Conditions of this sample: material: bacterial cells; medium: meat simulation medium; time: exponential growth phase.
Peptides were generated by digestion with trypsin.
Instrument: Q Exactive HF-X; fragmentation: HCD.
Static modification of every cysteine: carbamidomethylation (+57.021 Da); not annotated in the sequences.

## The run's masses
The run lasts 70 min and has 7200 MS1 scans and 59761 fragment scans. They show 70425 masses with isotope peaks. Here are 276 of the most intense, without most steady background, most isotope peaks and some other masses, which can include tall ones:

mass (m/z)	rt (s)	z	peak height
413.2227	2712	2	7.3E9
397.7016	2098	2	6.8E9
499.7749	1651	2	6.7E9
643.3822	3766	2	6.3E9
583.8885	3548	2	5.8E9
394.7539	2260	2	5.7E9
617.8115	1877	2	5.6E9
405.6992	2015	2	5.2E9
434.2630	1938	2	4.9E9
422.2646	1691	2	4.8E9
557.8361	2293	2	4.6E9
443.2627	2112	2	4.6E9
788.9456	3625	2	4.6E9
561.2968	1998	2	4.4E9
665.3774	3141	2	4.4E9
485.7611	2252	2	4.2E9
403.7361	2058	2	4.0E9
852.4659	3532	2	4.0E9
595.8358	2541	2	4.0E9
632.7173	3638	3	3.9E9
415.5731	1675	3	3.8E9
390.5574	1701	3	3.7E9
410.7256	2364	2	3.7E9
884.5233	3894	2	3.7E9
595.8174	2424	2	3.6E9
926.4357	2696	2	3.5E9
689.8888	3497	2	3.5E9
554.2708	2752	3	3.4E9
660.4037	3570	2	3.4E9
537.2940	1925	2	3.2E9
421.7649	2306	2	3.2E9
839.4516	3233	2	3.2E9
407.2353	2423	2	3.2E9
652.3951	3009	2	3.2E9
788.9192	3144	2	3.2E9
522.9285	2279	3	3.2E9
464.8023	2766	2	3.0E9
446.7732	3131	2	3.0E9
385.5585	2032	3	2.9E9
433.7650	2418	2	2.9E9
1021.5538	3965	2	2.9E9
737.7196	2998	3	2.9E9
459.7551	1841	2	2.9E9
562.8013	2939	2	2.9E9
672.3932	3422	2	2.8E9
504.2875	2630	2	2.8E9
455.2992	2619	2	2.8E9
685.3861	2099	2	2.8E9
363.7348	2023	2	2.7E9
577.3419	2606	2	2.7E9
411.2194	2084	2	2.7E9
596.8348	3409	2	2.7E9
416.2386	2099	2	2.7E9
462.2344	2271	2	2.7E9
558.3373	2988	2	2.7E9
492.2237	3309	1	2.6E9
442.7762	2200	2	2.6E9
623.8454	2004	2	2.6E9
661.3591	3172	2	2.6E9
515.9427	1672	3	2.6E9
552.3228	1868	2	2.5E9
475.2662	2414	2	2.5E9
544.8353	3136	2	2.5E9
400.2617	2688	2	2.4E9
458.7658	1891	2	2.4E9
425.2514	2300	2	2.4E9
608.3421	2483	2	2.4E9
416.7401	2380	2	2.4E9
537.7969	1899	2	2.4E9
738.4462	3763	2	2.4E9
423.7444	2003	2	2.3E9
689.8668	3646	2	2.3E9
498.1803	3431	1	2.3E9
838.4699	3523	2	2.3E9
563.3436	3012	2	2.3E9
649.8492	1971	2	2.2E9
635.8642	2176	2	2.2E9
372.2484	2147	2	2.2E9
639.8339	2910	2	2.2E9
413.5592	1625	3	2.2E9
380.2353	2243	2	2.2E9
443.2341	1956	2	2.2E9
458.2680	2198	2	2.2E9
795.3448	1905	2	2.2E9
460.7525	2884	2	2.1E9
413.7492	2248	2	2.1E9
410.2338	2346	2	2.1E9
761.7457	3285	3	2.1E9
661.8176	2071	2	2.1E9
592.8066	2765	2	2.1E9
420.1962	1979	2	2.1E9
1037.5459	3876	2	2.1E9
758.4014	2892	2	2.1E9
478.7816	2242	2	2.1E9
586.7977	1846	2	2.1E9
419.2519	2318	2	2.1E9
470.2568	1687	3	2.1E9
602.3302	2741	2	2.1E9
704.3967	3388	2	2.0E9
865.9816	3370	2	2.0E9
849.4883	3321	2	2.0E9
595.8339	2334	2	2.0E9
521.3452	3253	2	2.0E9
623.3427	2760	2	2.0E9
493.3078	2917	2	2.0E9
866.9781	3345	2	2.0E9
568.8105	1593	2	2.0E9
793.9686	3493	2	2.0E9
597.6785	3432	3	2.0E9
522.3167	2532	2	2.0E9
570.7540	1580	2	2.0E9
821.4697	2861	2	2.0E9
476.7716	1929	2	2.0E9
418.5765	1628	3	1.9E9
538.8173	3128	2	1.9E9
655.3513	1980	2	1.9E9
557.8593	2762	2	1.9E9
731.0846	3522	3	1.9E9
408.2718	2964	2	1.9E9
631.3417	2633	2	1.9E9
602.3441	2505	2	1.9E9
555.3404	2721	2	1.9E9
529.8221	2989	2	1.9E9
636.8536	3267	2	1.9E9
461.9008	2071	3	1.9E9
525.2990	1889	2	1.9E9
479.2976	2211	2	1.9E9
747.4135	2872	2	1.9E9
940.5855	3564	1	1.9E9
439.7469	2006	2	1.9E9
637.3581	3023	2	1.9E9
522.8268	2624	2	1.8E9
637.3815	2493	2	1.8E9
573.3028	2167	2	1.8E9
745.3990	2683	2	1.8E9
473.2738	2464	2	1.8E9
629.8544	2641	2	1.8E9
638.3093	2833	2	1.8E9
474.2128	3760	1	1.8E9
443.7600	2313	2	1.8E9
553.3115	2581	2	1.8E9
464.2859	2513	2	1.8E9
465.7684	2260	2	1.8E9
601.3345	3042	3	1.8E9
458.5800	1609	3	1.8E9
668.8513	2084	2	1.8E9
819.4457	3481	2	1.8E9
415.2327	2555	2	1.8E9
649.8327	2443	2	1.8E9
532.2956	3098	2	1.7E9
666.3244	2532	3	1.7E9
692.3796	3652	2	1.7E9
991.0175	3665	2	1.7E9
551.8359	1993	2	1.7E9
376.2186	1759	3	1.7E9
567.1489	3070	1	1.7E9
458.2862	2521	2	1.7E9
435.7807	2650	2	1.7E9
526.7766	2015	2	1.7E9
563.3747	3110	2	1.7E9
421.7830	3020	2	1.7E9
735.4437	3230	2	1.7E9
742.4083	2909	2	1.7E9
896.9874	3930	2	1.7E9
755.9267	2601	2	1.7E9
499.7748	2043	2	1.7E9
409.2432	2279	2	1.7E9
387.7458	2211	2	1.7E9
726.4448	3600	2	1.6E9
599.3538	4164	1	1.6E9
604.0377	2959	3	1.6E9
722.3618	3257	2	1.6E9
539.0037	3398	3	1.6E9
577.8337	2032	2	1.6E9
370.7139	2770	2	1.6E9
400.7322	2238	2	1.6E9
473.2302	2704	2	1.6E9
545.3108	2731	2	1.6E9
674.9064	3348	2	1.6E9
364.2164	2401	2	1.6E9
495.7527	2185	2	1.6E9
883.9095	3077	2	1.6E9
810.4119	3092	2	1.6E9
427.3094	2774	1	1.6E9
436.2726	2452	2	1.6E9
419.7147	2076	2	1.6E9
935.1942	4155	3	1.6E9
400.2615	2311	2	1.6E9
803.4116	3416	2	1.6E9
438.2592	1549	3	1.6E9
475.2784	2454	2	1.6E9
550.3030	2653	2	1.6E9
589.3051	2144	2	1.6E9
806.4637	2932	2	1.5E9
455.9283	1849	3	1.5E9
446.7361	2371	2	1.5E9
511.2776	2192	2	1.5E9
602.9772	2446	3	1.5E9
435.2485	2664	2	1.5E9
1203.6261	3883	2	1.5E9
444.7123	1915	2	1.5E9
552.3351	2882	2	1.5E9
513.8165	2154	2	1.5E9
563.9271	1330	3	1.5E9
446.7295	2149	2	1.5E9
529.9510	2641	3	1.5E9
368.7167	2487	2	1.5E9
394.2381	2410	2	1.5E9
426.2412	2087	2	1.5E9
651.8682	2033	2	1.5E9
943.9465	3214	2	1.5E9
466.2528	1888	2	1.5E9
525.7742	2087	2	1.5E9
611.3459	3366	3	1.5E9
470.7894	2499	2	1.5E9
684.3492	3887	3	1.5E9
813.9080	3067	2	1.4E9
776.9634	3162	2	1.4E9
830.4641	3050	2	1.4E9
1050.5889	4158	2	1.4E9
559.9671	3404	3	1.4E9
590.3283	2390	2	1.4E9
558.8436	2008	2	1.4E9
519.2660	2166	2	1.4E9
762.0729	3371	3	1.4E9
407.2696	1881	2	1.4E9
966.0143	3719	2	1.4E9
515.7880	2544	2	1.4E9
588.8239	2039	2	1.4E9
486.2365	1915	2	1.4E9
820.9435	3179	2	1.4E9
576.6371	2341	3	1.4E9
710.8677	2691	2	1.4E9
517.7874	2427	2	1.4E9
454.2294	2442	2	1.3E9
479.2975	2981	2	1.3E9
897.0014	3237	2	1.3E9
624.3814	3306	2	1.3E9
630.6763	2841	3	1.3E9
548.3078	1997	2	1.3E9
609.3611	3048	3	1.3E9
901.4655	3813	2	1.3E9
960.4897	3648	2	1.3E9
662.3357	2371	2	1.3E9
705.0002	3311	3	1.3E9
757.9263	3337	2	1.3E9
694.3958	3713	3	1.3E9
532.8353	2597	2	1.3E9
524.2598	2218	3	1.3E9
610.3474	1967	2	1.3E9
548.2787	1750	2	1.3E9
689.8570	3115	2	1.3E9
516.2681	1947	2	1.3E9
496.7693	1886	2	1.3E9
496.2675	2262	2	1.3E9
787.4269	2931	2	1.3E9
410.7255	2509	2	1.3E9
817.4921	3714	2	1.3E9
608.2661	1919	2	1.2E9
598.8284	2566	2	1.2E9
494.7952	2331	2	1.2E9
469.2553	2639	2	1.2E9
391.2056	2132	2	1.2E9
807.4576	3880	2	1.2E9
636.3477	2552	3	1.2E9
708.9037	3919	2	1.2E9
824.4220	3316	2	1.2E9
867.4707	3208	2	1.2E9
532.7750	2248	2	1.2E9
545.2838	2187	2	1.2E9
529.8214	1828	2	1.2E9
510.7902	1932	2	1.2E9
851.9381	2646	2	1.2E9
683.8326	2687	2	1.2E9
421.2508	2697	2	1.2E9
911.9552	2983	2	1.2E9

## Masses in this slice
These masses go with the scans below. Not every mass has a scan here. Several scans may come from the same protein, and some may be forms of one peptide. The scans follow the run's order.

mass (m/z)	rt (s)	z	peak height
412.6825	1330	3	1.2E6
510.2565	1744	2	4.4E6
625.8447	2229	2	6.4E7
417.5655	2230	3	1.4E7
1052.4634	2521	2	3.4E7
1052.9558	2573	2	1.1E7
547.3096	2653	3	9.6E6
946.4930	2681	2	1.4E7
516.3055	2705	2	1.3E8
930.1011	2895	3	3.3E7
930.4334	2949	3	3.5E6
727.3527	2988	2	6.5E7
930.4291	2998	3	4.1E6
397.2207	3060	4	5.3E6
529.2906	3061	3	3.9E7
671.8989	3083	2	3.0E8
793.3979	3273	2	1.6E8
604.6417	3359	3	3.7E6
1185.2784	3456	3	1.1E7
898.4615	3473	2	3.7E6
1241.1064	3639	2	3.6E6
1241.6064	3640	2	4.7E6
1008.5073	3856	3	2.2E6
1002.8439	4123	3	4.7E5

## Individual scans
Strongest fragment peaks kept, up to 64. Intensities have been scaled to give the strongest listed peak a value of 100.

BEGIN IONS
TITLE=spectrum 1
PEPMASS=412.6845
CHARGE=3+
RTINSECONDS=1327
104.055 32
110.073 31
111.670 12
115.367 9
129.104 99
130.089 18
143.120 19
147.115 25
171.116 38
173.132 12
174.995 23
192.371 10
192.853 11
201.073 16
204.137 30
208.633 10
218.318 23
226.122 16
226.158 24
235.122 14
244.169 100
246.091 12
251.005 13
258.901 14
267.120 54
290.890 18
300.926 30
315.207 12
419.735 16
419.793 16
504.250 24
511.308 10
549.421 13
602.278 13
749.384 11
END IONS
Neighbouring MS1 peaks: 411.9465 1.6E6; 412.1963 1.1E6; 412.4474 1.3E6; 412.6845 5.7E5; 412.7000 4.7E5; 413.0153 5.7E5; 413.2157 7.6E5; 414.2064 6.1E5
Matched peaks: no assignments
Peptide: unassigned

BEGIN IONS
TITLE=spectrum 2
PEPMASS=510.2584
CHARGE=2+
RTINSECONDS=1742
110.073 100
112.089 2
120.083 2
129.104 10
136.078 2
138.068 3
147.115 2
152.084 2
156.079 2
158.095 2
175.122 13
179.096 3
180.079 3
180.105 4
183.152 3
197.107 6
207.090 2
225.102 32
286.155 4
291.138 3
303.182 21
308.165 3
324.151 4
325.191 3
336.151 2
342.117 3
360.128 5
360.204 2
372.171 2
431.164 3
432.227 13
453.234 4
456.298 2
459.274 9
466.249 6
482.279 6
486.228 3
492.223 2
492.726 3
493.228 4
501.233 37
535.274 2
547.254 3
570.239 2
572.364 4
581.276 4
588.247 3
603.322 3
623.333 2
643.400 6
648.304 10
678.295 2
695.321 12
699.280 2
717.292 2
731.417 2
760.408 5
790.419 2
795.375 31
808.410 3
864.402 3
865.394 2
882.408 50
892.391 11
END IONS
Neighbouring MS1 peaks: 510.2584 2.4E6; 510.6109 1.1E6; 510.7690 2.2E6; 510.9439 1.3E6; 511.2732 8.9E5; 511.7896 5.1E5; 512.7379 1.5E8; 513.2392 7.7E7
Matched peaks: {"175.122": "y1 +R", "303.182": "y2 +Q", "466.249": "y3 +Y", "581.276": "y4 +N(deam)", "695.321": "y5 +N", "808.410": "y6 +I", "453.234": "y7++ +P", "325.191": "b3 +NPI", "158.095": "y1-NH3", "286.155": "y2-NH3", "678.295": "y5-NH3", "308.165": "b3-NH3", "112.089": "imm R-NH3", "136.078": "imm Y"}
Peptide: NPINN(deam)YQR (prob. 0.98)
Source protein: Catalase (CNY62_08545, A0A1D2LC32)

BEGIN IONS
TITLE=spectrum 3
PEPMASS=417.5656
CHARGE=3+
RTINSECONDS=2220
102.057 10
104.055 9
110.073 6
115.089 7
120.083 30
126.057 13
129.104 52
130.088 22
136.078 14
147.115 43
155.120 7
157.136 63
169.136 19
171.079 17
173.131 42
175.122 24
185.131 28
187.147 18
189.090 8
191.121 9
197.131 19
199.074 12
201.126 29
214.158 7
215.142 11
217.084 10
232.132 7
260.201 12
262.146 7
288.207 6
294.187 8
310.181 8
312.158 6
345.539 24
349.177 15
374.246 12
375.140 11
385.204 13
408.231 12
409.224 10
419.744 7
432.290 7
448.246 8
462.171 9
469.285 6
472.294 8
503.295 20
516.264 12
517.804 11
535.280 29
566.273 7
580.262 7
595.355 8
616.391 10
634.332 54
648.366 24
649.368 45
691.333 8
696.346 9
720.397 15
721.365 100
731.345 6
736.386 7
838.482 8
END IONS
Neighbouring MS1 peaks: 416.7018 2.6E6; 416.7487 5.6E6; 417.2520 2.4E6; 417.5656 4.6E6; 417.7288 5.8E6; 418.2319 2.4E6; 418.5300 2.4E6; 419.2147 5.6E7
Matched peaks: {"147.115": "y1 +K", "260.201": "y2 +L", "432.290": "y4 +AT", "595.355": "y5 +Y", "838.482": "y7 +DK", "419.744": "y7++", "469.285": "y8++ +V", "517.804": "y9++ +P", "345.539": "y9+++", "217.084": "b2 +ES", "129.104": "y1-H2O", "130.088": "y1-NH3", "199.074": "b2-H2O", "102.057": "a1", "189.090": "a2", "136.078": "imm Y"}
Peptide: ESPVDKYATLK (prob. 0.99)
Source protein: Catalase (CNY62_08545, A0A1D2LC32)

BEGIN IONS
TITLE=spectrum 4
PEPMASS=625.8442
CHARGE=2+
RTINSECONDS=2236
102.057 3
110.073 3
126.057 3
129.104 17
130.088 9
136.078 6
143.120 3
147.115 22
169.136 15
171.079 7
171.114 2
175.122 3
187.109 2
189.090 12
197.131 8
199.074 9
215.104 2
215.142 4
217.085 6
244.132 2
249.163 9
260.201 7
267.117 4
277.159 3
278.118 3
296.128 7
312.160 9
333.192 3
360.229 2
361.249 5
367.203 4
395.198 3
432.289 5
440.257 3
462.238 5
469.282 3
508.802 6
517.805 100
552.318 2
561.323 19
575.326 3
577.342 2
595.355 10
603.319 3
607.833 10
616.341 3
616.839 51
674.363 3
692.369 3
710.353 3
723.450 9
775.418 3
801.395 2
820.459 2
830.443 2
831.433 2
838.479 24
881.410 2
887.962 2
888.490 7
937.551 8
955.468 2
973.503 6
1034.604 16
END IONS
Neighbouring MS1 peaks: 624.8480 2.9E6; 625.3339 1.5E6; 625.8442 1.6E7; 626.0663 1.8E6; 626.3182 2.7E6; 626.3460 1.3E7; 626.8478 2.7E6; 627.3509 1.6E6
Same neutral mass as scan 3, in a different charge state and at about the same time. Recurring here: scan 3's b2, y1, y2, y4, y5, y7, y8++ and y9++.
Matched peaks: {"147.115": "y1 +K", "260.201": "y2 +L", "361.249": "y3 +T", "432.289": "y4 +A", "595.355": "y5 +Y", "723.450": "y6 +K", "838.479": "y7 +D", "937.551": "y8 +V", "469.282": "y8++", "1034.604": "y9 +P", "517.805": "y9++", "561.323": "y10++ +S", "217.085": "b2 +ES", "129.104": "y1-H2O", "130.088": "y1-NH3", "577.342": "y5-H2O", "508.802": "y9-H2O++", "552.318": "y10-H2O++", "199.074": "b2-H2O", "296.128": "b3-H2O", "395.198": "b4-H2O", "801.395": "b7-H2O", "102.057": "a1", "189.090": "a2", "616.839": "precursor-H2O++", "169.136": "PV-CO internal", "187.109": "VD-CO internal", "197.131": "PV internal", "215.104": "VD internal", "215.142": "TL internal", "244.132": "DK internal", "312.160": "PVD internal", "440.257": "PVDK internal", "603.319": "PVDKY internal", "674.363": "PVDKYA internal", "136.078": "imm Y"}
Peptide: ESPVDKYATLK (prob. 0.99)
Source protein: Catalase (CNY62_08545, A0A1D2LC32)

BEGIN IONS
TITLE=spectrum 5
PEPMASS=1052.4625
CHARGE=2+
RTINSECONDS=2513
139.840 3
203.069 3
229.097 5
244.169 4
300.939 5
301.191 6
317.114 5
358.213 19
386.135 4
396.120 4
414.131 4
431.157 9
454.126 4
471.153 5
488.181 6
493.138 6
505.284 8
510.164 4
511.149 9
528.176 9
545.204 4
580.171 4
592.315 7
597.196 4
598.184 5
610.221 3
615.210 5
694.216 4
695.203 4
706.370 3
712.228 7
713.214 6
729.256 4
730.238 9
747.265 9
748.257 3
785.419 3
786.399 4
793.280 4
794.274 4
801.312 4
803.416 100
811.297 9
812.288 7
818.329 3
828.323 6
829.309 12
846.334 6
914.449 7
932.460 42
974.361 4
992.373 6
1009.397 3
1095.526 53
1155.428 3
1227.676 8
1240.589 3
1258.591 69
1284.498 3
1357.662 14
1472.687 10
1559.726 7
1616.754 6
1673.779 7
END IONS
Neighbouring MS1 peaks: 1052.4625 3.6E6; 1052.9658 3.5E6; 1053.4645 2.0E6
Matched peaks: {"244.169": "y2 +PK", "301.191": "y3 +G", "358.213": "y4 +G", "505.284": "y5 +F", "592.315": "y6 +S", "803.416": "y8 +PN", "932.460": "y9 +E", "1095.526": "y10 +Y", "1258.591": "y11 +Y", "1357.662": "y12 +V", "1472.687": "y13 +D", "1559.726": "y14 +S", "1616.754": "y15 +G", "1673.779": "y16 +G", "203.069": "b2 +SD", "317.114": "b3 +N", "431.157": "b4 +N", "488.181": "b5 +G", "545.204": "b6 +G", "747.265": "b8 +SD", "846.334": "b9 +V", "1009.397": "b10 +Y", "914.449": "y9-H2O", "1240.589": "y11-H2O", "414.131": "b4-NH3", "471.153": "b5-NH3", "528.176": "b6-NH3", "615.210": "b7-NH3", "729.256": "b8-H2O", "730.238": "b8-NH3", "828.323": "b9-H2O", "829.309": "b9-NH3", "992.373": "b10-NH3", "229.097": "NN internal"}
Peptide: SDNNGGSDVYYEPNSFGGPK (prob. 0.99)
Source protein: Catalase (CNY62_08545, A0A1D2LC32)

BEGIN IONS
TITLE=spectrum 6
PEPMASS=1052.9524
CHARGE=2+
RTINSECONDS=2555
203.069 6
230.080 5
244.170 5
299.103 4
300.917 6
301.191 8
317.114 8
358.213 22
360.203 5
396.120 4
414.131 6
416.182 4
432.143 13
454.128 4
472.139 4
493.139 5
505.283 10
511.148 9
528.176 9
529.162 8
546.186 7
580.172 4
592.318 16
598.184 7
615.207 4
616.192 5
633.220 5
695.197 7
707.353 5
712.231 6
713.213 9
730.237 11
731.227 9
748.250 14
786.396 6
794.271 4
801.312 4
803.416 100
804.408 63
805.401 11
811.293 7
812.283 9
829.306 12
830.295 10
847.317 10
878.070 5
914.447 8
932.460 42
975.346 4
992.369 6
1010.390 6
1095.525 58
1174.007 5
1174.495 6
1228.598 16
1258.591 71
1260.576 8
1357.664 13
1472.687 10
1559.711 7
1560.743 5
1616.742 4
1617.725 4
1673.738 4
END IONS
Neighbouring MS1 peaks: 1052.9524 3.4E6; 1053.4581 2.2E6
Against scan 5, this peptide measures about 0.98 Da heavier. The peaks in common include that scan's y8, y9, y10, y11, y12, y13, y14 and y15. Moved by the same mass: that scan's b4 to 432.143, b6 to 546.186, b8 to 748.250, b9 to 847.317, b10 to 1010.390.
Matched peaks: {"244.170": "y2 +PK", "301.191": "y3 +G", "358.213": "y4 +G", "505.283": "y5 +F", "592.318": "y6 +S", "803.416": "y8 +PN", "932.460": "y9 +E", "1095.525": "y10 +Y", "1258.591": "y11 +Y", "1357.664": "y12 +V", "1472.687": "y13 +D", "1559.711": "y14 +S", "1616.742": "y15 +G", "203.069": "b2 +SD", "317.114": "b3 +N", "432.143": "b4 +N(deam)", "546.186": "b6 +GG", "633.220": "b7 +S", "748.250": "b8 +D", "847.317": "b9 +V", "1010.390": "b10 +Y", "786.396": "y8-NH3", "914.447": "y9-H2O", "299.103": "b3-H2O", "414.131": "b4-H2O", "472.139": "b5-NH3", "528.176": "b6-H2O", "529.162": "b6-NH3", "615.207": "b7-H2O", "616.192": "b7-NH3", "730.237": "b8-H2O", "731.227": "b8-NH3", "829.306": "b9-H2O", "830.295": "b9-NH3", "992.369": "b10-H2O", "230.080": "DN internal"}
Peptide: SDNN(deam)GGSDVYYEPNSFGGPK (prob. 0.99)
Source protein: Catalase (CNY62_08545, A0A1D2LC32)

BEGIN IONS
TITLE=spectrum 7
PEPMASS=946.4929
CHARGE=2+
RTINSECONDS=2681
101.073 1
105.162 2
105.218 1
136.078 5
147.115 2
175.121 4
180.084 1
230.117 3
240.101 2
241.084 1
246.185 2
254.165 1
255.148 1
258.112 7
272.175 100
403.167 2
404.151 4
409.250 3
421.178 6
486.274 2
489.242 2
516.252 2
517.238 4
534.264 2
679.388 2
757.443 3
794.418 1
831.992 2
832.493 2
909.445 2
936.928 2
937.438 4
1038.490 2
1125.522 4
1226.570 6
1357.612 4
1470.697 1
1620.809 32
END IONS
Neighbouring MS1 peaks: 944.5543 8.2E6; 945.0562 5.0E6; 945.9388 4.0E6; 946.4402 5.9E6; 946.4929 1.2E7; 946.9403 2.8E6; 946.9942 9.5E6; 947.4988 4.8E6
Matched peaks: {"175.121": "y1 +R", "272.175": "y2 +P", "757.443": "y6", "1620.809": "b16", "255.148": "y2-NH3"}
Peptide: FSTVAGELGSADTLRDPR (prob. 0.60)
Source protein: Catalase (CNY62_08545, A0A1D2LC32), if the peptide is right

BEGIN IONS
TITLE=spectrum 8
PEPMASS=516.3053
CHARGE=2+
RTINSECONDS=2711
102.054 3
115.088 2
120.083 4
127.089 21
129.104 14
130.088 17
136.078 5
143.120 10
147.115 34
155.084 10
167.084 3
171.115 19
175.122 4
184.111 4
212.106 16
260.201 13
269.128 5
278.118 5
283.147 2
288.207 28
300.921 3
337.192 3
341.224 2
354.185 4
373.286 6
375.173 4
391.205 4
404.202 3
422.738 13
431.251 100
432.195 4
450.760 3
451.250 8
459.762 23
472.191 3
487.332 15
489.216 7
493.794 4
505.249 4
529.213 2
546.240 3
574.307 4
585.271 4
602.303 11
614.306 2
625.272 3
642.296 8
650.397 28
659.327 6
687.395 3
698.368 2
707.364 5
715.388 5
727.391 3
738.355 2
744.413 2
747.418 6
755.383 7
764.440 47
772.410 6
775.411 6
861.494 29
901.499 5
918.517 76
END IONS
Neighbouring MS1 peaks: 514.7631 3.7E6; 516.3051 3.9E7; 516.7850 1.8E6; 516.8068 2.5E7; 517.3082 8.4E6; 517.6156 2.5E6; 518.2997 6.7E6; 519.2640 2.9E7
Matched peaks: {"147.115": "y1 +K", "260.201": "y2 +L", "373.286": "y3 +L", "487.332": "y4 +N", "650.397": "y5 +Y", "764.440": "y6 +N", "861.494": "y7 +P", "431.251": "y7++", "918.517": "y8 +G", "459.762": "y8++", "171.115": "b2 +IG", "659.327": "b6", "772.410": "b7 +L", "129.104": "y1-H2O", "130.088": "y1-NH3", "747.418": "y6-NH3", "422.738": "y7-NH3++", "901.499": "y8-NH3", "451.250": "y8-NH3++", "642.296": "b6-NH3", "755.383": "b7-NH3", "143.120": "a2", "744.413": "a7", "127.089": "GP-CO internal", "155.084": "GP internal", "184.111": "PN-CO internal", "212.106": "PN internal", "269.128": "GPN internal", "278.118": "NY internal", "341.224": "NLL internal", "375.173": "PNY internal", "391.205": "YNL internal", "432.195": "GPNY internal", "489.216": "PNYN internal", "505.249": "NYNL internal", "602.303": "PNYNL internal", "715.388": "PNYNLL internal", "136.078": "imm Y"}
Peptide: IGPNYNLLK (prob. 0.99)
Source protein: Catalase (CNY62_08545, A0A1D2LC32)

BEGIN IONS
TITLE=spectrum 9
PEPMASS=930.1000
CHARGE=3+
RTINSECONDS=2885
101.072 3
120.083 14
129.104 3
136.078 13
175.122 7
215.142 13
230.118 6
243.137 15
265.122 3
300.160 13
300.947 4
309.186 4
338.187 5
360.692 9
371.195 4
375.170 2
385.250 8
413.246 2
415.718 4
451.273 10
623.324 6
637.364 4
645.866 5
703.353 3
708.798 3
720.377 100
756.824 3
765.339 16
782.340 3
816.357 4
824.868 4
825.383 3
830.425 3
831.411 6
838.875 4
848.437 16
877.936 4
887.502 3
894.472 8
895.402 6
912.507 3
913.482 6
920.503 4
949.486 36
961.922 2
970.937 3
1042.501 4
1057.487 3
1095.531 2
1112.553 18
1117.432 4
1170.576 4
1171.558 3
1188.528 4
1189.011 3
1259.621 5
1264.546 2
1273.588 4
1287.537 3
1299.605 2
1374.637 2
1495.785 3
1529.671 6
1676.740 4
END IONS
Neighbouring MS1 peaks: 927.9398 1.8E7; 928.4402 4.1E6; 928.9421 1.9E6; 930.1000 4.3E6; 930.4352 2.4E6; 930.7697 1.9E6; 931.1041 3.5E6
Matched peaks: {"175.122": "y1 +R", "338.187": "y2 +Y", "451.273": "y3 +L", "623.324": "y5 +GD", "720.377": "y6 +P", "360.692": "y6++", "848.437": "y7 +Q", "949.486": "y8 +T", "1112.553": "y9 +Y", "1259.621": "y10 +F", "1188.528": "y20++", "1273.588": "y22++ +GI", "243.137": "b2 +IE", "300.160": "b3 +G", "413.246": "b4 +I", "1042.501": "b10", "1170.576": "b11 +Q", "1299.605": "b12 +E", "1529.671": "b14 +DD", "765.339": "b14++", "1676.740": "b15 +F", "838.875": "b15++", "970.937": "b17++ +YT", "703.353": "y6-NH3", "830.425": "y7-H2O", "831.411": "y7-NH3", "415.718": "y7-H2O++", "1095.531": "y9-NH3", "756.824": "b14-NH3++", "961.922": "b17-H2O++", "215.142": "a2", "385.250": "a4", "230.118": "TQ internal", "265.122": "YT internal", "371.195": "EGIA internal", "101.072": "imm Q", "120.083": "imm F", "136.078": "imm Y"}
Peptide: IEGIAGNHSYQEDDFYTQPGDLYR (prob. 0.99)
Source protein: Catalase (CNY62_08545, A0A1D2LC32)

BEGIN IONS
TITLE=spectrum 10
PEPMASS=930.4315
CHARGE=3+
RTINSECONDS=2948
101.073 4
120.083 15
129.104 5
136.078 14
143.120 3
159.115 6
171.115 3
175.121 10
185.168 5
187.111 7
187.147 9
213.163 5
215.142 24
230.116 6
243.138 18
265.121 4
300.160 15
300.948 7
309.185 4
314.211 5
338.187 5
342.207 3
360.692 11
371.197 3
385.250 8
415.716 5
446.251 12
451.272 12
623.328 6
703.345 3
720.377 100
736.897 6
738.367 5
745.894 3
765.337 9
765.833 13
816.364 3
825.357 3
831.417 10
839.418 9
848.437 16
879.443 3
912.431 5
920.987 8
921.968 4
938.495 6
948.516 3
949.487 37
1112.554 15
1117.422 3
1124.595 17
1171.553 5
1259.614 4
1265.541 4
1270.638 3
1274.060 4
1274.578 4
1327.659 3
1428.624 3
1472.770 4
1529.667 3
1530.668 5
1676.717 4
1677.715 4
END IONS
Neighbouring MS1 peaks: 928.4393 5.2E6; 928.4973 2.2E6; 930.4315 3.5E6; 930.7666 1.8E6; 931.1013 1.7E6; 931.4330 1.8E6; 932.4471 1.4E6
Relative to scan 9, the neutral mass is about 0.99 Da heavier. Shared peaks include that scan's y3, y5, y6, y6++, y7, y8, y9 and y10. Moved by the same mass, divided by the ion's charge: that scan's b11 to 1171.553, b14 to 1530.668, b14++ to 765.833, b15 to 1677.715.
Matched peaks: {"175.121": "y1 +R", "338.187": "y2 +Y", "451.272": "y3 +L", "623.328": "y5 +GD", "720.377": "y6 +P", "360.692": "y6++", "848.437": "y7 +Q", "949.487": "y8 +T", "1112.554": "y9 +Y", "1259.614": "y10 +F", "243.138": "b2 +IE", "300.160": "b3 +G", "879.443": "b9", "1171.553": "b11 +YQ(deam)", "1530.668": "b14 +EDD", "765.833": "b14++", "1677.715": "b15 +F", "703.345": "y6-NH3", "831.417": "y7-NH3", "415.716": "y7-H2O++", "215.142": "a2", "143.120": "GI-CO internal", "171.115": "GI internal", "230.116": "TQ internal", "265.121": "YT internal", "371.197": "EGIA internal", "101.073": "imm Q", "120.083": "imm F", "136.078": "imm Y"}
Peptide: IEGIAGNHSYQ(deam)EDDFYTQPGDLYR (prob. 0.70); IEGIAGN(deam)HSYQEDDFYTQPGDLYR (prob. 0.25)
Same sequence; the site is what is uncertain.
Source protein: Catalase (CNY62_08545, A0A1D2LC32)

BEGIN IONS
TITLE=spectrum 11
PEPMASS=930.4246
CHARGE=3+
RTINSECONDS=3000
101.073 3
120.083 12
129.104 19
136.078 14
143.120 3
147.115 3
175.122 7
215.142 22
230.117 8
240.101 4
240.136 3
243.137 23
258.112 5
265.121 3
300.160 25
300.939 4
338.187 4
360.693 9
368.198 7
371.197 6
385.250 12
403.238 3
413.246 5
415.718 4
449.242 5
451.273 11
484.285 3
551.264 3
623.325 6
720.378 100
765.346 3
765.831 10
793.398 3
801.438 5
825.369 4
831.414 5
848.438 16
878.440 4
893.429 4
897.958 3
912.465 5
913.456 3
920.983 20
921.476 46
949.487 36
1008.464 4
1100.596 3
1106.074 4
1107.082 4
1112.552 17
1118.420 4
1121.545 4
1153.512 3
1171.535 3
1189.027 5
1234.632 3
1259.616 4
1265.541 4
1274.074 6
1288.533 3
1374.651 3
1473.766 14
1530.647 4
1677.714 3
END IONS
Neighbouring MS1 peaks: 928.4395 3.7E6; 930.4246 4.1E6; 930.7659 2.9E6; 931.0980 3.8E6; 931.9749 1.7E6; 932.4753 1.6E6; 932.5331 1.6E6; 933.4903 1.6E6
Against scan 9, this peptide measures about 0.97 Da heavier. Recurring here: scan 9's y3, y5, y6, y6++, y7, y8, y9 and y10. Shifted by that mass, divided by the ion's charge: scan 9's b14 to 1530.647, b14++ to 765.831, b15 to 1677.714, y20++ to 1189.027, y22++ to 1274.074.
Matched peaks: {"175.122": "y1 +R", "338.187": "y2 +Y", "451.273": "y3 +L", "623.325": "y5 +GD", "720.378": "y6 +P", "360.693": "y6++", "848.438": "y7 +Q", "949.487": "y8 +T", "1112.552": "y9 +Y", "1259.616": "y10 +F", "1374.651": "y11 +D", "1153.512": "y19++", "1189.027": "y20++ +A", "1274.074": "y22++ +GI", "243.137": "b2 +IE", "300.160": "b3 +G", "413.246": "b4 +I", "484.285": "b5 +A", "793.398": "b8 +GN(deam)H", "1530.647": "b14", "765.831": "b14++", "1677.714": "b15 +F", "831.414": "y7-NH3", "415.718": "y7-H2O++", "215.142": "a2", "385.250": "a4", "230.117": "TQ internal", "240.101": "QE-H2O internal", "258.112": "QE internal", "265.121": "YT internal", "371.197": "EGIA internal", "101.073": "imm Q", "120.083": "imm F", "136.078": "imm Y"}
Peptide: IEGIAGN(deam)HSYQEDDFYTQPGDLYR (prob. 0.90)
Source protein: Catalase (CNY62_08545, A0A1D2LC32)

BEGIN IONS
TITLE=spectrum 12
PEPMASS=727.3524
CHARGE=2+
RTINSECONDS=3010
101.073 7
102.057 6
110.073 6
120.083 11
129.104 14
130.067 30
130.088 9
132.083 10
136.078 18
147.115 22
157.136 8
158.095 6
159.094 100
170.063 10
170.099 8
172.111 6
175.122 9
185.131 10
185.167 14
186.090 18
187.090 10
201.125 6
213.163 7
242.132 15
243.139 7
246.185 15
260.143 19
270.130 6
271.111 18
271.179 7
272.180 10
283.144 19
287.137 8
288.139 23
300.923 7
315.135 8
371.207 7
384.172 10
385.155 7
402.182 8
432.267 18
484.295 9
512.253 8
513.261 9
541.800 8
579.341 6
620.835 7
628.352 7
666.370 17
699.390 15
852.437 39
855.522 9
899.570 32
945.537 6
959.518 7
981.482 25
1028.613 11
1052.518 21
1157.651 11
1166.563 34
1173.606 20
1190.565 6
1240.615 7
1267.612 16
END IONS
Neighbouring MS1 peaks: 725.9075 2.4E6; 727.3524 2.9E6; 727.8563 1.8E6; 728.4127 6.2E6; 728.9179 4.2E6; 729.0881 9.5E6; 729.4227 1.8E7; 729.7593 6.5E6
Matched peaks: {"147.115": "y1 +K", "246.185": "y2 +V", "432.267": "y3 +W", "579.341": "y4 +F", "666.370": "y5 +S", "852.437": "y7 +GE", "981.482": "y8 +E", "1052.518": "y9 +A", "1166.563": "y10 +N", "1267.612": "y11 +T", "288.139": "b2 +WT", "402.182": "b3 +N", "129.104": "y1-H2O", "130.088": "y1-NH3", "270.130": "b2-H2O", "384.172": "b3-H2O", "385.155": "b3-NH3", "260.143": "a2", "158.095": "NA-CO internal", "186.090": "NA internal", "287.137": "TNA internal", "315.135": "NAE internal", "102.057": "imm E", "120.083": "imm F", "159.094": "imm W"}
Peptide: WTNAEGESFWVK (prob. 0.99)
Source protein: Catalase (CNY62_08545, A0A1D2LC32)

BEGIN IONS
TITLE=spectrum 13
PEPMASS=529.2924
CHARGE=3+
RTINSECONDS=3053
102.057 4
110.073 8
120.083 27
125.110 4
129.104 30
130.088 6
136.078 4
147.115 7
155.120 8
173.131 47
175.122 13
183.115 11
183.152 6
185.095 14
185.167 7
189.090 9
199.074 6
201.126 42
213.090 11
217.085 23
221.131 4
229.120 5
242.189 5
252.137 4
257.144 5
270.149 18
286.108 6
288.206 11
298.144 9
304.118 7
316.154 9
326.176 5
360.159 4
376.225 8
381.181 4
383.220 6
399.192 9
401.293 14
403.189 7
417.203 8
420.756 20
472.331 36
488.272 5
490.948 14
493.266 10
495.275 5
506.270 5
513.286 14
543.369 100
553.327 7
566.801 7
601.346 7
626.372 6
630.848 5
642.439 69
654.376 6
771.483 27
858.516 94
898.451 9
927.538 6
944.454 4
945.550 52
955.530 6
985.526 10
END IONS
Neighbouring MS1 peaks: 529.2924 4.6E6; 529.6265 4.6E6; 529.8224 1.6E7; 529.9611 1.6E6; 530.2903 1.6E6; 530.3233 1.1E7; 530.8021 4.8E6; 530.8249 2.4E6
Matched peaks: {"147.115": "y1 +K", "376.225": "y3 +TQ", "513.286": "y4 +H", "257.144": "y4++", "626.372": "y5 +I", "985.526": "y8 +PDF", "493.266": "y8++", "566.801": "y9++ +F", "630.848": "y10++ +K", "490.948": "y12+++ +PL", "213.090": "b2 +DP", "326.176": "b3 +L", "601.346": "b5 +KF", "129.104": "y1-H2O", "130.088": "y1-NH3", "495.275": "y4-H2O", "185.095": "a2", "110.073": "imm H", "120.083": "imm F"}
Peptide: DPLKFPDFIHTQK (prob. 0.99)
Source protein: Catalase (CNY62_08545, A0A1D2LC32)
Looks chimeric with: LSSEVAAILR (2+, m/z 529.82): y1 175.122, b2 201.126, y2 288.206, y3 401.293, b4 417.203, y4 472.331, y5 543.369, y6 642.439, y7 771.483, y8 858.516, y9 945.550

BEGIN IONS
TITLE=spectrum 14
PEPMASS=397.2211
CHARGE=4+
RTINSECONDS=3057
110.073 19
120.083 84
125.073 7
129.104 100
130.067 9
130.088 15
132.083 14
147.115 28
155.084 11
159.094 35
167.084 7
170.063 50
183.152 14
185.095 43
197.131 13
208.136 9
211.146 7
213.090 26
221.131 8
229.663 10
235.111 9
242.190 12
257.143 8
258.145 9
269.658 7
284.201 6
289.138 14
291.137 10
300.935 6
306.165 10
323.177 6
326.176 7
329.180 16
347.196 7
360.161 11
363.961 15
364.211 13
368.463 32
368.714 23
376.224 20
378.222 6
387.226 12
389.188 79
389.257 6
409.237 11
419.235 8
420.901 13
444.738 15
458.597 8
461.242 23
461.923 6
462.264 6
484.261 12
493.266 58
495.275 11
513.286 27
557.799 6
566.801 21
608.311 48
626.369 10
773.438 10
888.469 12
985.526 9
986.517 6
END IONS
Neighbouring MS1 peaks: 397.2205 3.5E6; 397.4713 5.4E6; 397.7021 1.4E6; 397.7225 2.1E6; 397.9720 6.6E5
The same neutral mass as scan 13, at another charge and at about the same time. Recurring here: scan 13's y1, y3, y4, y4++, y5, y8, y8++ and y9++.
Matched peaks: {"147.115": "y1 +K", "376.224": "y3 +TQ", "513.286": "y4 +H", "257.143": "y4++", "626.369": "y5 +I", "773.438": "y6 +F", "387.226": "y6++", "888.469": "y7 +D", "444.738": "y7++", "985.526": "y8 +P", "493.266": "y8++", "329.180": "y8+++", "566.801": "y9++ +F", "420.901": "y10+++ +K", "458.597": "y11+++ +L", "368.463": "y12++++ +P", "213.090": "b2 +DP", "326.176": "b3 +L", "129.104": "y1-H2O", "130.088": "y1-NH3", "258.145": "y2-NH3", "495.275": "y4-H2O", "378.222": "y6-H2O++", "484.261": "y8-H2O++", "557.799": "y9-H2O++", "185.095": "a2", "183.152": "PL-CO internal", "211.146": "PL internal", "242.190": "LK internal", "360.161": "FPD internal", "389.257": "LKF internal", "110.073": "imm H", "120.083": "imm F", "368.714": "y12++++ 13C"}
Peptide: DPLKFPDFIHTQK (prob. 0.99)
Source protein: Catalase (CNY62_08545, A0A1D2LC32)

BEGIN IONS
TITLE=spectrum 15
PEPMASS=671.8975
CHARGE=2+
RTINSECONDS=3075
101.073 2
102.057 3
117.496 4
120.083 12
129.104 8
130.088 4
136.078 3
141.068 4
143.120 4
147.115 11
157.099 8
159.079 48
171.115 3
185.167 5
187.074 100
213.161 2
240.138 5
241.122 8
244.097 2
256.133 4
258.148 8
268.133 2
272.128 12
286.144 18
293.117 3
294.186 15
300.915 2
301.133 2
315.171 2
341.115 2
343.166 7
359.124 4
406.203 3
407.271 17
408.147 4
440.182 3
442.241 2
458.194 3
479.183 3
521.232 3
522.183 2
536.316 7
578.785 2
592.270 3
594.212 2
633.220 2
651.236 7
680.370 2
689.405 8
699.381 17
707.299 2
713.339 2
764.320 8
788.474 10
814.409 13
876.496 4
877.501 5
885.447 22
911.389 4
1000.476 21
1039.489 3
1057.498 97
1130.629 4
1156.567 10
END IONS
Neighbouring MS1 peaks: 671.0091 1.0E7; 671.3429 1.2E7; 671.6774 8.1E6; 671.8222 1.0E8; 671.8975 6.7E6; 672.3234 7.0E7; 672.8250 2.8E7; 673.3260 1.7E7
Matched peaks: {"689.405": "y7", "788.474": "y8 +V", "1130.629": "y11 +DNI", "213.161": "b2 +LV", "185.167": "a2"}
Peptide: LVDNIVGGLSTVR (prob. 0.90)
Source protein: Catalase (CNY62_08545, A0A1D2LC32)

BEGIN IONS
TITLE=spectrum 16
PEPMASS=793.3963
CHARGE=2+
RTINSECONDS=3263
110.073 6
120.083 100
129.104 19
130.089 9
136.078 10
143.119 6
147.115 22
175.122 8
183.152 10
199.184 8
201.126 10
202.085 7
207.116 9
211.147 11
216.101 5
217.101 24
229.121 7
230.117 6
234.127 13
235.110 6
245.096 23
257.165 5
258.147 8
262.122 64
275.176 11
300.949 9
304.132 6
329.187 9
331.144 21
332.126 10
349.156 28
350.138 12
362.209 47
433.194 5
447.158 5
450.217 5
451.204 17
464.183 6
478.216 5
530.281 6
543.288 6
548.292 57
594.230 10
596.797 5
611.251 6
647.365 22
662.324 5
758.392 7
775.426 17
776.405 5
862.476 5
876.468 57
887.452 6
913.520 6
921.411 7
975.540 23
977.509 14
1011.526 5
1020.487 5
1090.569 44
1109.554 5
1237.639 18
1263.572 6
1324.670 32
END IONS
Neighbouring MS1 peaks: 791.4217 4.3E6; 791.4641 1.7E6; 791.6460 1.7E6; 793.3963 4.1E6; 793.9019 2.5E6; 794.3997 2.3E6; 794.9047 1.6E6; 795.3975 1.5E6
Matched peaks: {"147.115": "y1 +K", "275.176": "y2 +Q", "362.209": "y3 +S", "548.292": "y4 +W", "647.365": "y5 +V", "775.426": "y6 +Q", "876.468": "y7 +T", "975.540": "y8 +V", "1090.569": "y9 +D", "1237.639": "y10 +F", "1324.670": "y11 +S", "262.122": "b2 +FN", "349.156": "b3 +S", "611.251": "b5 +FD", "129.104": "y1-H2O", "130.089": "y1-NH3", "257.165": "y2-H2O", "258.147": "y2-NH3", "530.281": "y4-H2O", "758.392": "y6-NH3", "245.096": "b2-NH3", "331.144": "b3-H2O", "332.126": "b3-NH3", "478.216": "b4-H2O", "594.230": "b5-NH3", "1020.487": "b9-H2O", "234.127": "a2", "201.126": "VT internal", "202.085": "NS internal", "207.116": "SF-CO internal", "216.101": "SQ internal", "217.101": "SF-H2O internal", "230.117": "TQ internal", "235.110": "SF internal", "329.187": "VTQ internal", "350.138": "SFD internal", "464.183": "NSFD internal", "120.083": "imm F"}
Peptide: FNSFDVTQVWSQK (prob. 0.99)
Source protein: Catalase (CNY62_08545, A0A1D2LC32)

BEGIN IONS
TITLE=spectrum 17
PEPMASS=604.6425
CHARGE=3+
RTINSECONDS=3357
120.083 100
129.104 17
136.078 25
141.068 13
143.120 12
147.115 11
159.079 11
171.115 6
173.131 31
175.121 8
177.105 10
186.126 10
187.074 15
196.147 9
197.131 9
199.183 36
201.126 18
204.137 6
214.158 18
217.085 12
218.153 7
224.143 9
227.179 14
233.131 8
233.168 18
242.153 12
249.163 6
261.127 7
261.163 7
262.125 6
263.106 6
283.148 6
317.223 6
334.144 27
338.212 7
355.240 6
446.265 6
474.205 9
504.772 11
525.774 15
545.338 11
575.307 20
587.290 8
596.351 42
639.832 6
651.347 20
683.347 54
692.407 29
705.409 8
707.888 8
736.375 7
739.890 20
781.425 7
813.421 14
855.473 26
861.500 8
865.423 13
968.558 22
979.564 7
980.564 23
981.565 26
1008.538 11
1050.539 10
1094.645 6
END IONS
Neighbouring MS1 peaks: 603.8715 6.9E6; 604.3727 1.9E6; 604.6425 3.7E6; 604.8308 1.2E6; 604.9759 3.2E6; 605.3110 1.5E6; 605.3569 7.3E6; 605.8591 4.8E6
Matched peaks: {"175.121": "y1 +R", "736.375": "y6", "865.423": "y7 +E", "1050.539": "y9 +GK", "525.774": "y9++", "575.307": "y10++ +V", "639.832": "y11++ +E", "683.347": "y12++ +S", "739.890": "y13++ +L", "813.421": "y14++ +F", "187.074": "b2 +AD", "334.144": "b3 +F", "651.347": "y12-CH4SO++", "707.888": "y13-CH4SO++", "781.425": "y14-CH4SO++", "159.079": "a2", "120.083": "imm F"}
Peptide: ADFLSEVGKETEM(ox)LAR (prob. 0.99)
Source protein: Catalase (CNY62_08545, A0A1D2LC32)
Looks chimeric with: QLLYFVEVAK (2+, m/z 605.36): y1 147.115, y2 218.153, b2 242.153, y3 317.223, b3 355.240, y4 446.265, y5 545.338, y6 692.407, y7 855.473, y8 968.558

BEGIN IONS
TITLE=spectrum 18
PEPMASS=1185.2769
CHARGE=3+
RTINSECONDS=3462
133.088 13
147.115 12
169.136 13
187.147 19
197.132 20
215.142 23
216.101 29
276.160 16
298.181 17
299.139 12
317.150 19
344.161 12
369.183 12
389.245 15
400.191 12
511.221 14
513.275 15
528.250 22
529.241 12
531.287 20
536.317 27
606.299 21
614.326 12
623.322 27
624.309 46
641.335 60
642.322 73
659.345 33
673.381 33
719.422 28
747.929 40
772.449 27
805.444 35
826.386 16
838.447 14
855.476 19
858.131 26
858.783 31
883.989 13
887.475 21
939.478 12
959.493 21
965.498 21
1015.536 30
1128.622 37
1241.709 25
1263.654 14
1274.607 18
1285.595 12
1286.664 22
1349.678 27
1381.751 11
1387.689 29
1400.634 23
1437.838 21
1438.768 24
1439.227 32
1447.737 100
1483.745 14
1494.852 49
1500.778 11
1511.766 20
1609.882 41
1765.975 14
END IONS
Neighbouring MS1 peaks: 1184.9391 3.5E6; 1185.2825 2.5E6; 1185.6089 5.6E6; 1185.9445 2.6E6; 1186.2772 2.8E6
Matched peaks: {"147.115": "y1 +K", "276.160": "y2 +E", "389.245": "y3 +I", "536.317": "y4 +F", "673.381": "y5 +H", "772.449": "y6 +V", "887.475": "y7 +D", "1015.536": "y8 +Q", "1128.622": "y9 +L", "1241.709": "y10 +L", "1437.838": "y12 +PV", "719.422": "y12++", "1494.852": "y13 +G", "747.929": "y13++", "1609.882": "y14 +N(deam)", "805.444": "y14++", "1765.975": "y16 +GV", "1263.654": "y23++", "1349.678": "y25++ +GD", "1447.737": "y27++ +PV", "1511.766": "y29++ +GA", "215.142": "b2 +LT", "531.287": "b5 +TNT", "659.345": "b7 +GA", "855.476": "b9 +PV", "1439.227": "y27-NH3++", "197.132": "b2-H2O", "298.181": "b3-H2O", "513.275": "b5-H2O", "641.335": "b7-H2O", "642.322": "b7-NH3", "838.447": "b9-NH3", "187.147": "a2", "216.101": "TN internal", "299.139": "TTN-H2O internal", "317.150": "TTN internal", "344.161": "QNT internal", "369.183": "PVGD internal"}
Peptide: LTTNTGAPVGDNQNTMTAGVN(deam)GPVLLQDVHFIEK with an M+1 precursor (prob. 0.90)
Source protein: Catalase (CNY62_08545, A0A1D2LC32)

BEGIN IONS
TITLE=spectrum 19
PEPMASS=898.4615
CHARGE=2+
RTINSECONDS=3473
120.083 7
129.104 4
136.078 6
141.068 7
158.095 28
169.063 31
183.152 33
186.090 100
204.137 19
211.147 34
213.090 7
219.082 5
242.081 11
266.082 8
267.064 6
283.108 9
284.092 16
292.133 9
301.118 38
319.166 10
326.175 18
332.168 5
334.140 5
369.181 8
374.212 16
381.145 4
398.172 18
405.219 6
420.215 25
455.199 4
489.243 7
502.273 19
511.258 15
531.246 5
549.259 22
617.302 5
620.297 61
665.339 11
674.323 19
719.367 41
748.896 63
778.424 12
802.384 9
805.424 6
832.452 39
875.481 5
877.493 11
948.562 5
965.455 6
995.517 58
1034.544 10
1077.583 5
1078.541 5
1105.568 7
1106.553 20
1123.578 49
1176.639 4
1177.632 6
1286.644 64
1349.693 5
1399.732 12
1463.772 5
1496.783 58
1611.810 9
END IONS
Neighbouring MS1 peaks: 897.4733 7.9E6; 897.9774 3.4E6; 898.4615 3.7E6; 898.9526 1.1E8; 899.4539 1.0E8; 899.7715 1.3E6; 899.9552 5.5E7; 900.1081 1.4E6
Relative to scan 17, this peptide measures about 16.00 Da lighter. Shared peaks include that scan's b3. Shifted by that mass, divided by the ion's charge: that scan's y9 to 1034.544, y14++ to 805.424.
Matched peaks: {"1034.544": "y9", "1349.693": "y12 +SEV", "805.424": "y14++ +FL", "334.140": "b3 +ADF", "158.095": "y1-NH3", "169.063": "b2-H2O", "802.384": "b15-H2O++", "120.083": "imm F"}
Peptide: ADFLSEVGKETEMLAR (prob. 0.90)
Source protein: Catalase (CNY62_08545, A0A1D2LC32)

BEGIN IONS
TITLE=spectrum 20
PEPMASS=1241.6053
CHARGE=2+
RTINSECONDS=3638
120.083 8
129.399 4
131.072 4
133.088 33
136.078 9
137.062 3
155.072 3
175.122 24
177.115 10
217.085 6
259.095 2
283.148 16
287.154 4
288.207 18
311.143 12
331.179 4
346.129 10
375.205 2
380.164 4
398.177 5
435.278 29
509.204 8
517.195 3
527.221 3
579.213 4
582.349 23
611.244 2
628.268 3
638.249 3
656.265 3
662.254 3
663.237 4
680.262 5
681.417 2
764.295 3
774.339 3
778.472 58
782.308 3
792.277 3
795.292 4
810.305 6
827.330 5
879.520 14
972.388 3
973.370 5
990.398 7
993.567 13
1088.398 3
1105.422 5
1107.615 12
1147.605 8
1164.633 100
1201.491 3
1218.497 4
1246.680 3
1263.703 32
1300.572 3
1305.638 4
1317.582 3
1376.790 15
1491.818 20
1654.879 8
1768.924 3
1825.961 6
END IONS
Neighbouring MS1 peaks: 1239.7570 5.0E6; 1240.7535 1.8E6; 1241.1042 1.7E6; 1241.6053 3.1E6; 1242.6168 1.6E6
Matched peaks: {"175.122": "y1 +R", "288.207": "y2 +I", "435.278": "y3 +F", "582.349": "y4 +F", "681.417": "y5 +V", "778.472": "y6 +P", "879.520": "y7 +T", "993.567": "y8 +N", "1107.615": "y9 +N", "1164.633": "y10 +G", "1263.703": "y11 +V", "1376.790": "y12 +L", "1491.818": "y13 +D", "1654.879": "y14 +Y", "1768.924": "y15 +N", "1825.961": "y16 +G", "311.143": "b2 +FY", "398.177": "b3 +S", "527.221": "b4 +E", "656.265": "b5 +E", "827.330": "b7 +GN", "990.398": "b8 +Y", "1105.422": "b9 +D", "1317.582": "b11 +LV", "1147.605": "y10-NH3", "1246.680": "y11-NH3", "380.164": "b3-H2O", "638.249": "b5-H2O", "810.305": "b7-NH3", "972.388": "b8-H2O", "973.370": "b8-NH3", "1088.398": "b9-NH3", "1201.491": "b10-NH3", "283.148": "a2", "628.268": "a5", "217.085": "SE internal", "259.095": "EE internal", "346.129": "SEE internal", "120.083": "imm F", "136.078": "imm Y"}
Peptide: FYSEEGNYDLVGNNTPVFFIR with an M+1 precursor (prob. 0.99)
Source protein: Catalase (CNY62_08545, A0A1D2LC32)

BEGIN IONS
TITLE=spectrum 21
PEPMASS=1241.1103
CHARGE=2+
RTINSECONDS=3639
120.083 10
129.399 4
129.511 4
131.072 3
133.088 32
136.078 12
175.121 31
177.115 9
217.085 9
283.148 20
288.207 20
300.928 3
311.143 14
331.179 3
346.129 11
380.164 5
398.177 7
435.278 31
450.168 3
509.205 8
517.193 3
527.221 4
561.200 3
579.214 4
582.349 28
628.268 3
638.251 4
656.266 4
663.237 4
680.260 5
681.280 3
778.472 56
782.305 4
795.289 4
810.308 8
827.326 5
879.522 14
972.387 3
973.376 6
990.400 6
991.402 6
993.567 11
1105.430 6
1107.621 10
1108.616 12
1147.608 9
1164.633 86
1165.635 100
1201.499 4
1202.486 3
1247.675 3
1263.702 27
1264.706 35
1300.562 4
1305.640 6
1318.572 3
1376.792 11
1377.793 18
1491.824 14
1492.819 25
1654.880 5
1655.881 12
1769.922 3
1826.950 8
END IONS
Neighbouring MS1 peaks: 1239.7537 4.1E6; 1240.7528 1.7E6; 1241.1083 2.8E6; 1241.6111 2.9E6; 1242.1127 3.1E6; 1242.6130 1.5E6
Matched peaks: {"175.121": "y1 +R", "288.207": "y2 +I", "435.278": "y3 +F", "582.349": "y4 +F", "778.472": "y6 +PV", "879.522": "y7 +T", "993.567": "y8 +N", "1107.621": "y9 +N", "1164.633": "y10 +G", "1263.702": "y11 +V", "1376.792": "y12 +L", "1491.824": "y13 +D", "1654.880": "y14 +Y", "311.143": "b2 +FY", "398.177": "b3 +S", "527.221": "b4 +E", "656.266": "b5 +E", "827.326": "b7 +GN", "990.400": "b8 +Y", "1105.430": "b9 +D", "1147.608": "y10-NH3", "380.164": "b3-H2O", "509.205": "b4-H2O", "638.251": "b5-H2O", "810.308": "b7-NH3", "972.387": "b8-H2O", "973.376": "b8-NH3", "1300.562": "b11-NH3", "283.148": "a2", "628.268": "a5", "217.085": "SE internal", "346.129": "SEE internal", "450.168": "GNYD internal", "120.083": "imm F", "136.078": "imm Y", "991.402": "b8 13C", "1108.616": "y9 13C", "1165.635": "y10 13C", "1264.706": "y11 13C", "1492.819": "y13 13C"}
Peptide: FYSEEGNYDLVGNNTPVFFIR (prob. 0.99)
Source protein: Catalase (CNY62_08545, A0A1D2LC32)

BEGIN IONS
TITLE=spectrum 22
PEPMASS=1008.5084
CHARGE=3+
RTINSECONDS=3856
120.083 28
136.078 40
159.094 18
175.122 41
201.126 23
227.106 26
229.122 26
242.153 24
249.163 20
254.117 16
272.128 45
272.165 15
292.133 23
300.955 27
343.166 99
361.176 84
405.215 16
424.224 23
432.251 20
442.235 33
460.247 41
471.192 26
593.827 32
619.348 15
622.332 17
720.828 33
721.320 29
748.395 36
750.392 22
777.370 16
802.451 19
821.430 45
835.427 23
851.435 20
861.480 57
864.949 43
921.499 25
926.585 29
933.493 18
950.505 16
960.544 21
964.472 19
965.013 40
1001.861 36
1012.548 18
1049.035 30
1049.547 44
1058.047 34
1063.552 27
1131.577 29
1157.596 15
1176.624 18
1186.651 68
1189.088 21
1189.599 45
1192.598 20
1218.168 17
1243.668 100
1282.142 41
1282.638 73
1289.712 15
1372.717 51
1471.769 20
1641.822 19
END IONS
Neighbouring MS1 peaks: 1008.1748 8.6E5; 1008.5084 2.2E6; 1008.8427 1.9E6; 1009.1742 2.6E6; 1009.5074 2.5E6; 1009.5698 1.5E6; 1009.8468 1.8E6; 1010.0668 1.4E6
Matched peaks: {"175.122": "y1 +R", "750.392": "y6", "851.435": "y7 +T", "950.505": "y8 +V", "1641.822": "y14", "821.430": "y14++", "864.949": "y15++ +S", "921.499": "y16++ +L", "965.013": "y17++ +S", "1058.047": "y18++ +W", "1131.577": "y19++ +F", "1189.088": "y20++ +D", "1282.142": "y21++ +W", "361.176": "b4", "460.247": "b5 +V", "933.493": "y8-NH3", "1049.035": "y18-H2O++", "1049.547": "y18-NH3++", "272.128": "b3-H2O", "343.166": "b4-H2O", "442.235": "b5-H2O", "432.251": "a5", "272.165": "TAV internal", "120.083": "imm F", "159.094": "imm W", "1189.599": "y20++ 13C", "1282.638": "y21++ 13C"}
Peptide: STTAVWDFWSLSPESLHQVTILM(ox)SDR with an M+1 precursor (prob. 0.90)
Source protein: Catalase (CNY62_08545, A0A1D2LC32)

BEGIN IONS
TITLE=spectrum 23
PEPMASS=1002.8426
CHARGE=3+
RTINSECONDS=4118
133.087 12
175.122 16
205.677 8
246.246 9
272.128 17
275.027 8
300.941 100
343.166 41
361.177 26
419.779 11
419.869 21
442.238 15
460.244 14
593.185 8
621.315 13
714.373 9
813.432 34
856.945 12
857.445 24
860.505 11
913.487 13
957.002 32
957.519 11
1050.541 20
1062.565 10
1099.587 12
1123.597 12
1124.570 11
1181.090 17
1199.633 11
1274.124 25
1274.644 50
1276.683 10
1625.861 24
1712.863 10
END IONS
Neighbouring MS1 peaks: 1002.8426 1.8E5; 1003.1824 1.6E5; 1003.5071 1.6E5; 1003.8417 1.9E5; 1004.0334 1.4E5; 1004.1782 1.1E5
Matched peaks: {"175.122": "y1 +R", "621.315": "y5", "1062.565": "y9", "1199.633": "y10 +H", "1625.861": "y14", "813.432": "y14++", "1712.863": "y15 +S", "856.945": "y15++", "913.487": "y16++ +L", "957.002": "y17++ +S", "1123.597": "y19++ +FW", "1181.090": "y20++ +D", "1274.124": "y21++ +W", "361.177": "b4", "460.244": "b5 +V", "272.128": "b3-H2O", "343.166": "b4-H2O", "442.238": "b5-H2O", "857.445": "y15++ 13C"}
Peptide: STTAVWDFWSLSPESLHQVTILMSDR (prob. 0.90)
Source protein: Catalase (CNY62_08545, A0A1D2LC32)

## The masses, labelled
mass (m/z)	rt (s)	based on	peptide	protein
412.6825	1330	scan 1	no label	-
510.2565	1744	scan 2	NPINN(deam)YQR	Catalase (A0A1D2LC32)
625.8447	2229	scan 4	ESPVDKYATLK	Catalase (A0A1D2LC32)
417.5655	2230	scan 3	ESPVDKYATLK	Catalase (A0A1D2LC32)
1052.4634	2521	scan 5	SDNNGGSDVYYEPNSFGGPK	Catalase (A0A1D2LC32)
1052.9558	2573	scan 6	SDNN(deam)GGSDVYYEPNSFGGPK	Catalase (A0A1D2LC32)
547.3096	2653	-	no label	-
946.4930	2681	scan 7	FSTVAGELGSADTLRDPR (uncertain)	Catalase (A0A1D2LC32), if the peptide is right
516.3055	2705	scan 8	IGPNYNLLK	Catalase (A0A1D2LC32)
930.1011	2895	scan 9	IEGIAGNHSYQEDDFYTQPGDLYR	Catalase (A0A1D2LC32)
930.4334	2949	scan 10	IEGIAGNHSYQ(deam)EDDFYTQPGDLYR (site uncertain)	Catalase (A0A1D2LC32)
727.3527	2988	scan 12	WTNAEGESFWVK	Catalase (A0A1D2LC32)
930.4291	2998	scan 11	IEGIAGN(deam)HSYQEDDFYTQPGDLYR	Catalase (A0A1D2LC32)
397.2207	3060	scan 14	DPLKFPDFIHTQK	Catalase (A0A1D2LC32)
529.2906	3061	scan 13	DPLKFPDFIHTQK	Catalase (A0A1D2LC32)
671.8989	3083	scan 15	LVDNIVGGLSTVR	Catalase (A0A1D2LC32)
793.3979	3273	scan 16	FNSFDVTQVWSQK	Catalase (A0A1D2LC32)
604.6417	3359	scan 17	ADFLSEVGKETEM(ox)LAR	Catalase (A0A1D2LC32)
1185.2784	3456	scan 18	LTTNTGAPVGDNQNTMTAGVN(deam)GPVLLQDVHFIEK with an M+1 precursor	Catalase (A0A1D2LC32)
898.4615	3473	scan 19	ADFLSEVGKETEMLAR	Catalase (A0A1D2LC32)
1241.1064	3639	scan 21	FYSEEGNYDLVGNNTPVFFIR	Catalase (A0A1D2LC32)
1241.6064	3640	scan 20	FYSEEGNYDLVGNNTPVFFIR with an M+1 precursor	Catalase (A0A1D2LC32)
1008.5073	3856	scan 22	STTAVWDFWSLSPESLHQVTILM(ox)SDR with an M+1 precursor	Catalase (A0A1D2LC32)
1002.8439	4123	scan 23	STTAVWDFWSLSPESLHQVTILMSDR	Catalase (A0A1D2LC32)

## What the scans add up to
- Scans 2, 3, 4, 5, 6, 8, 9, 10, 11, 12, 13, 14, 15, 16, 17, 18, 19, 20, 21, 22 and 23: 13 peptides of Catalase (CNY62_08545, A0A1D2LC32). These scans cover residues 9-42, 79-94, 118-151, 160-185, 204-215, 276-288, 348-356, 362-369, 375-429 and 439-451 of its 486 residues. Scan 7 may belong here too.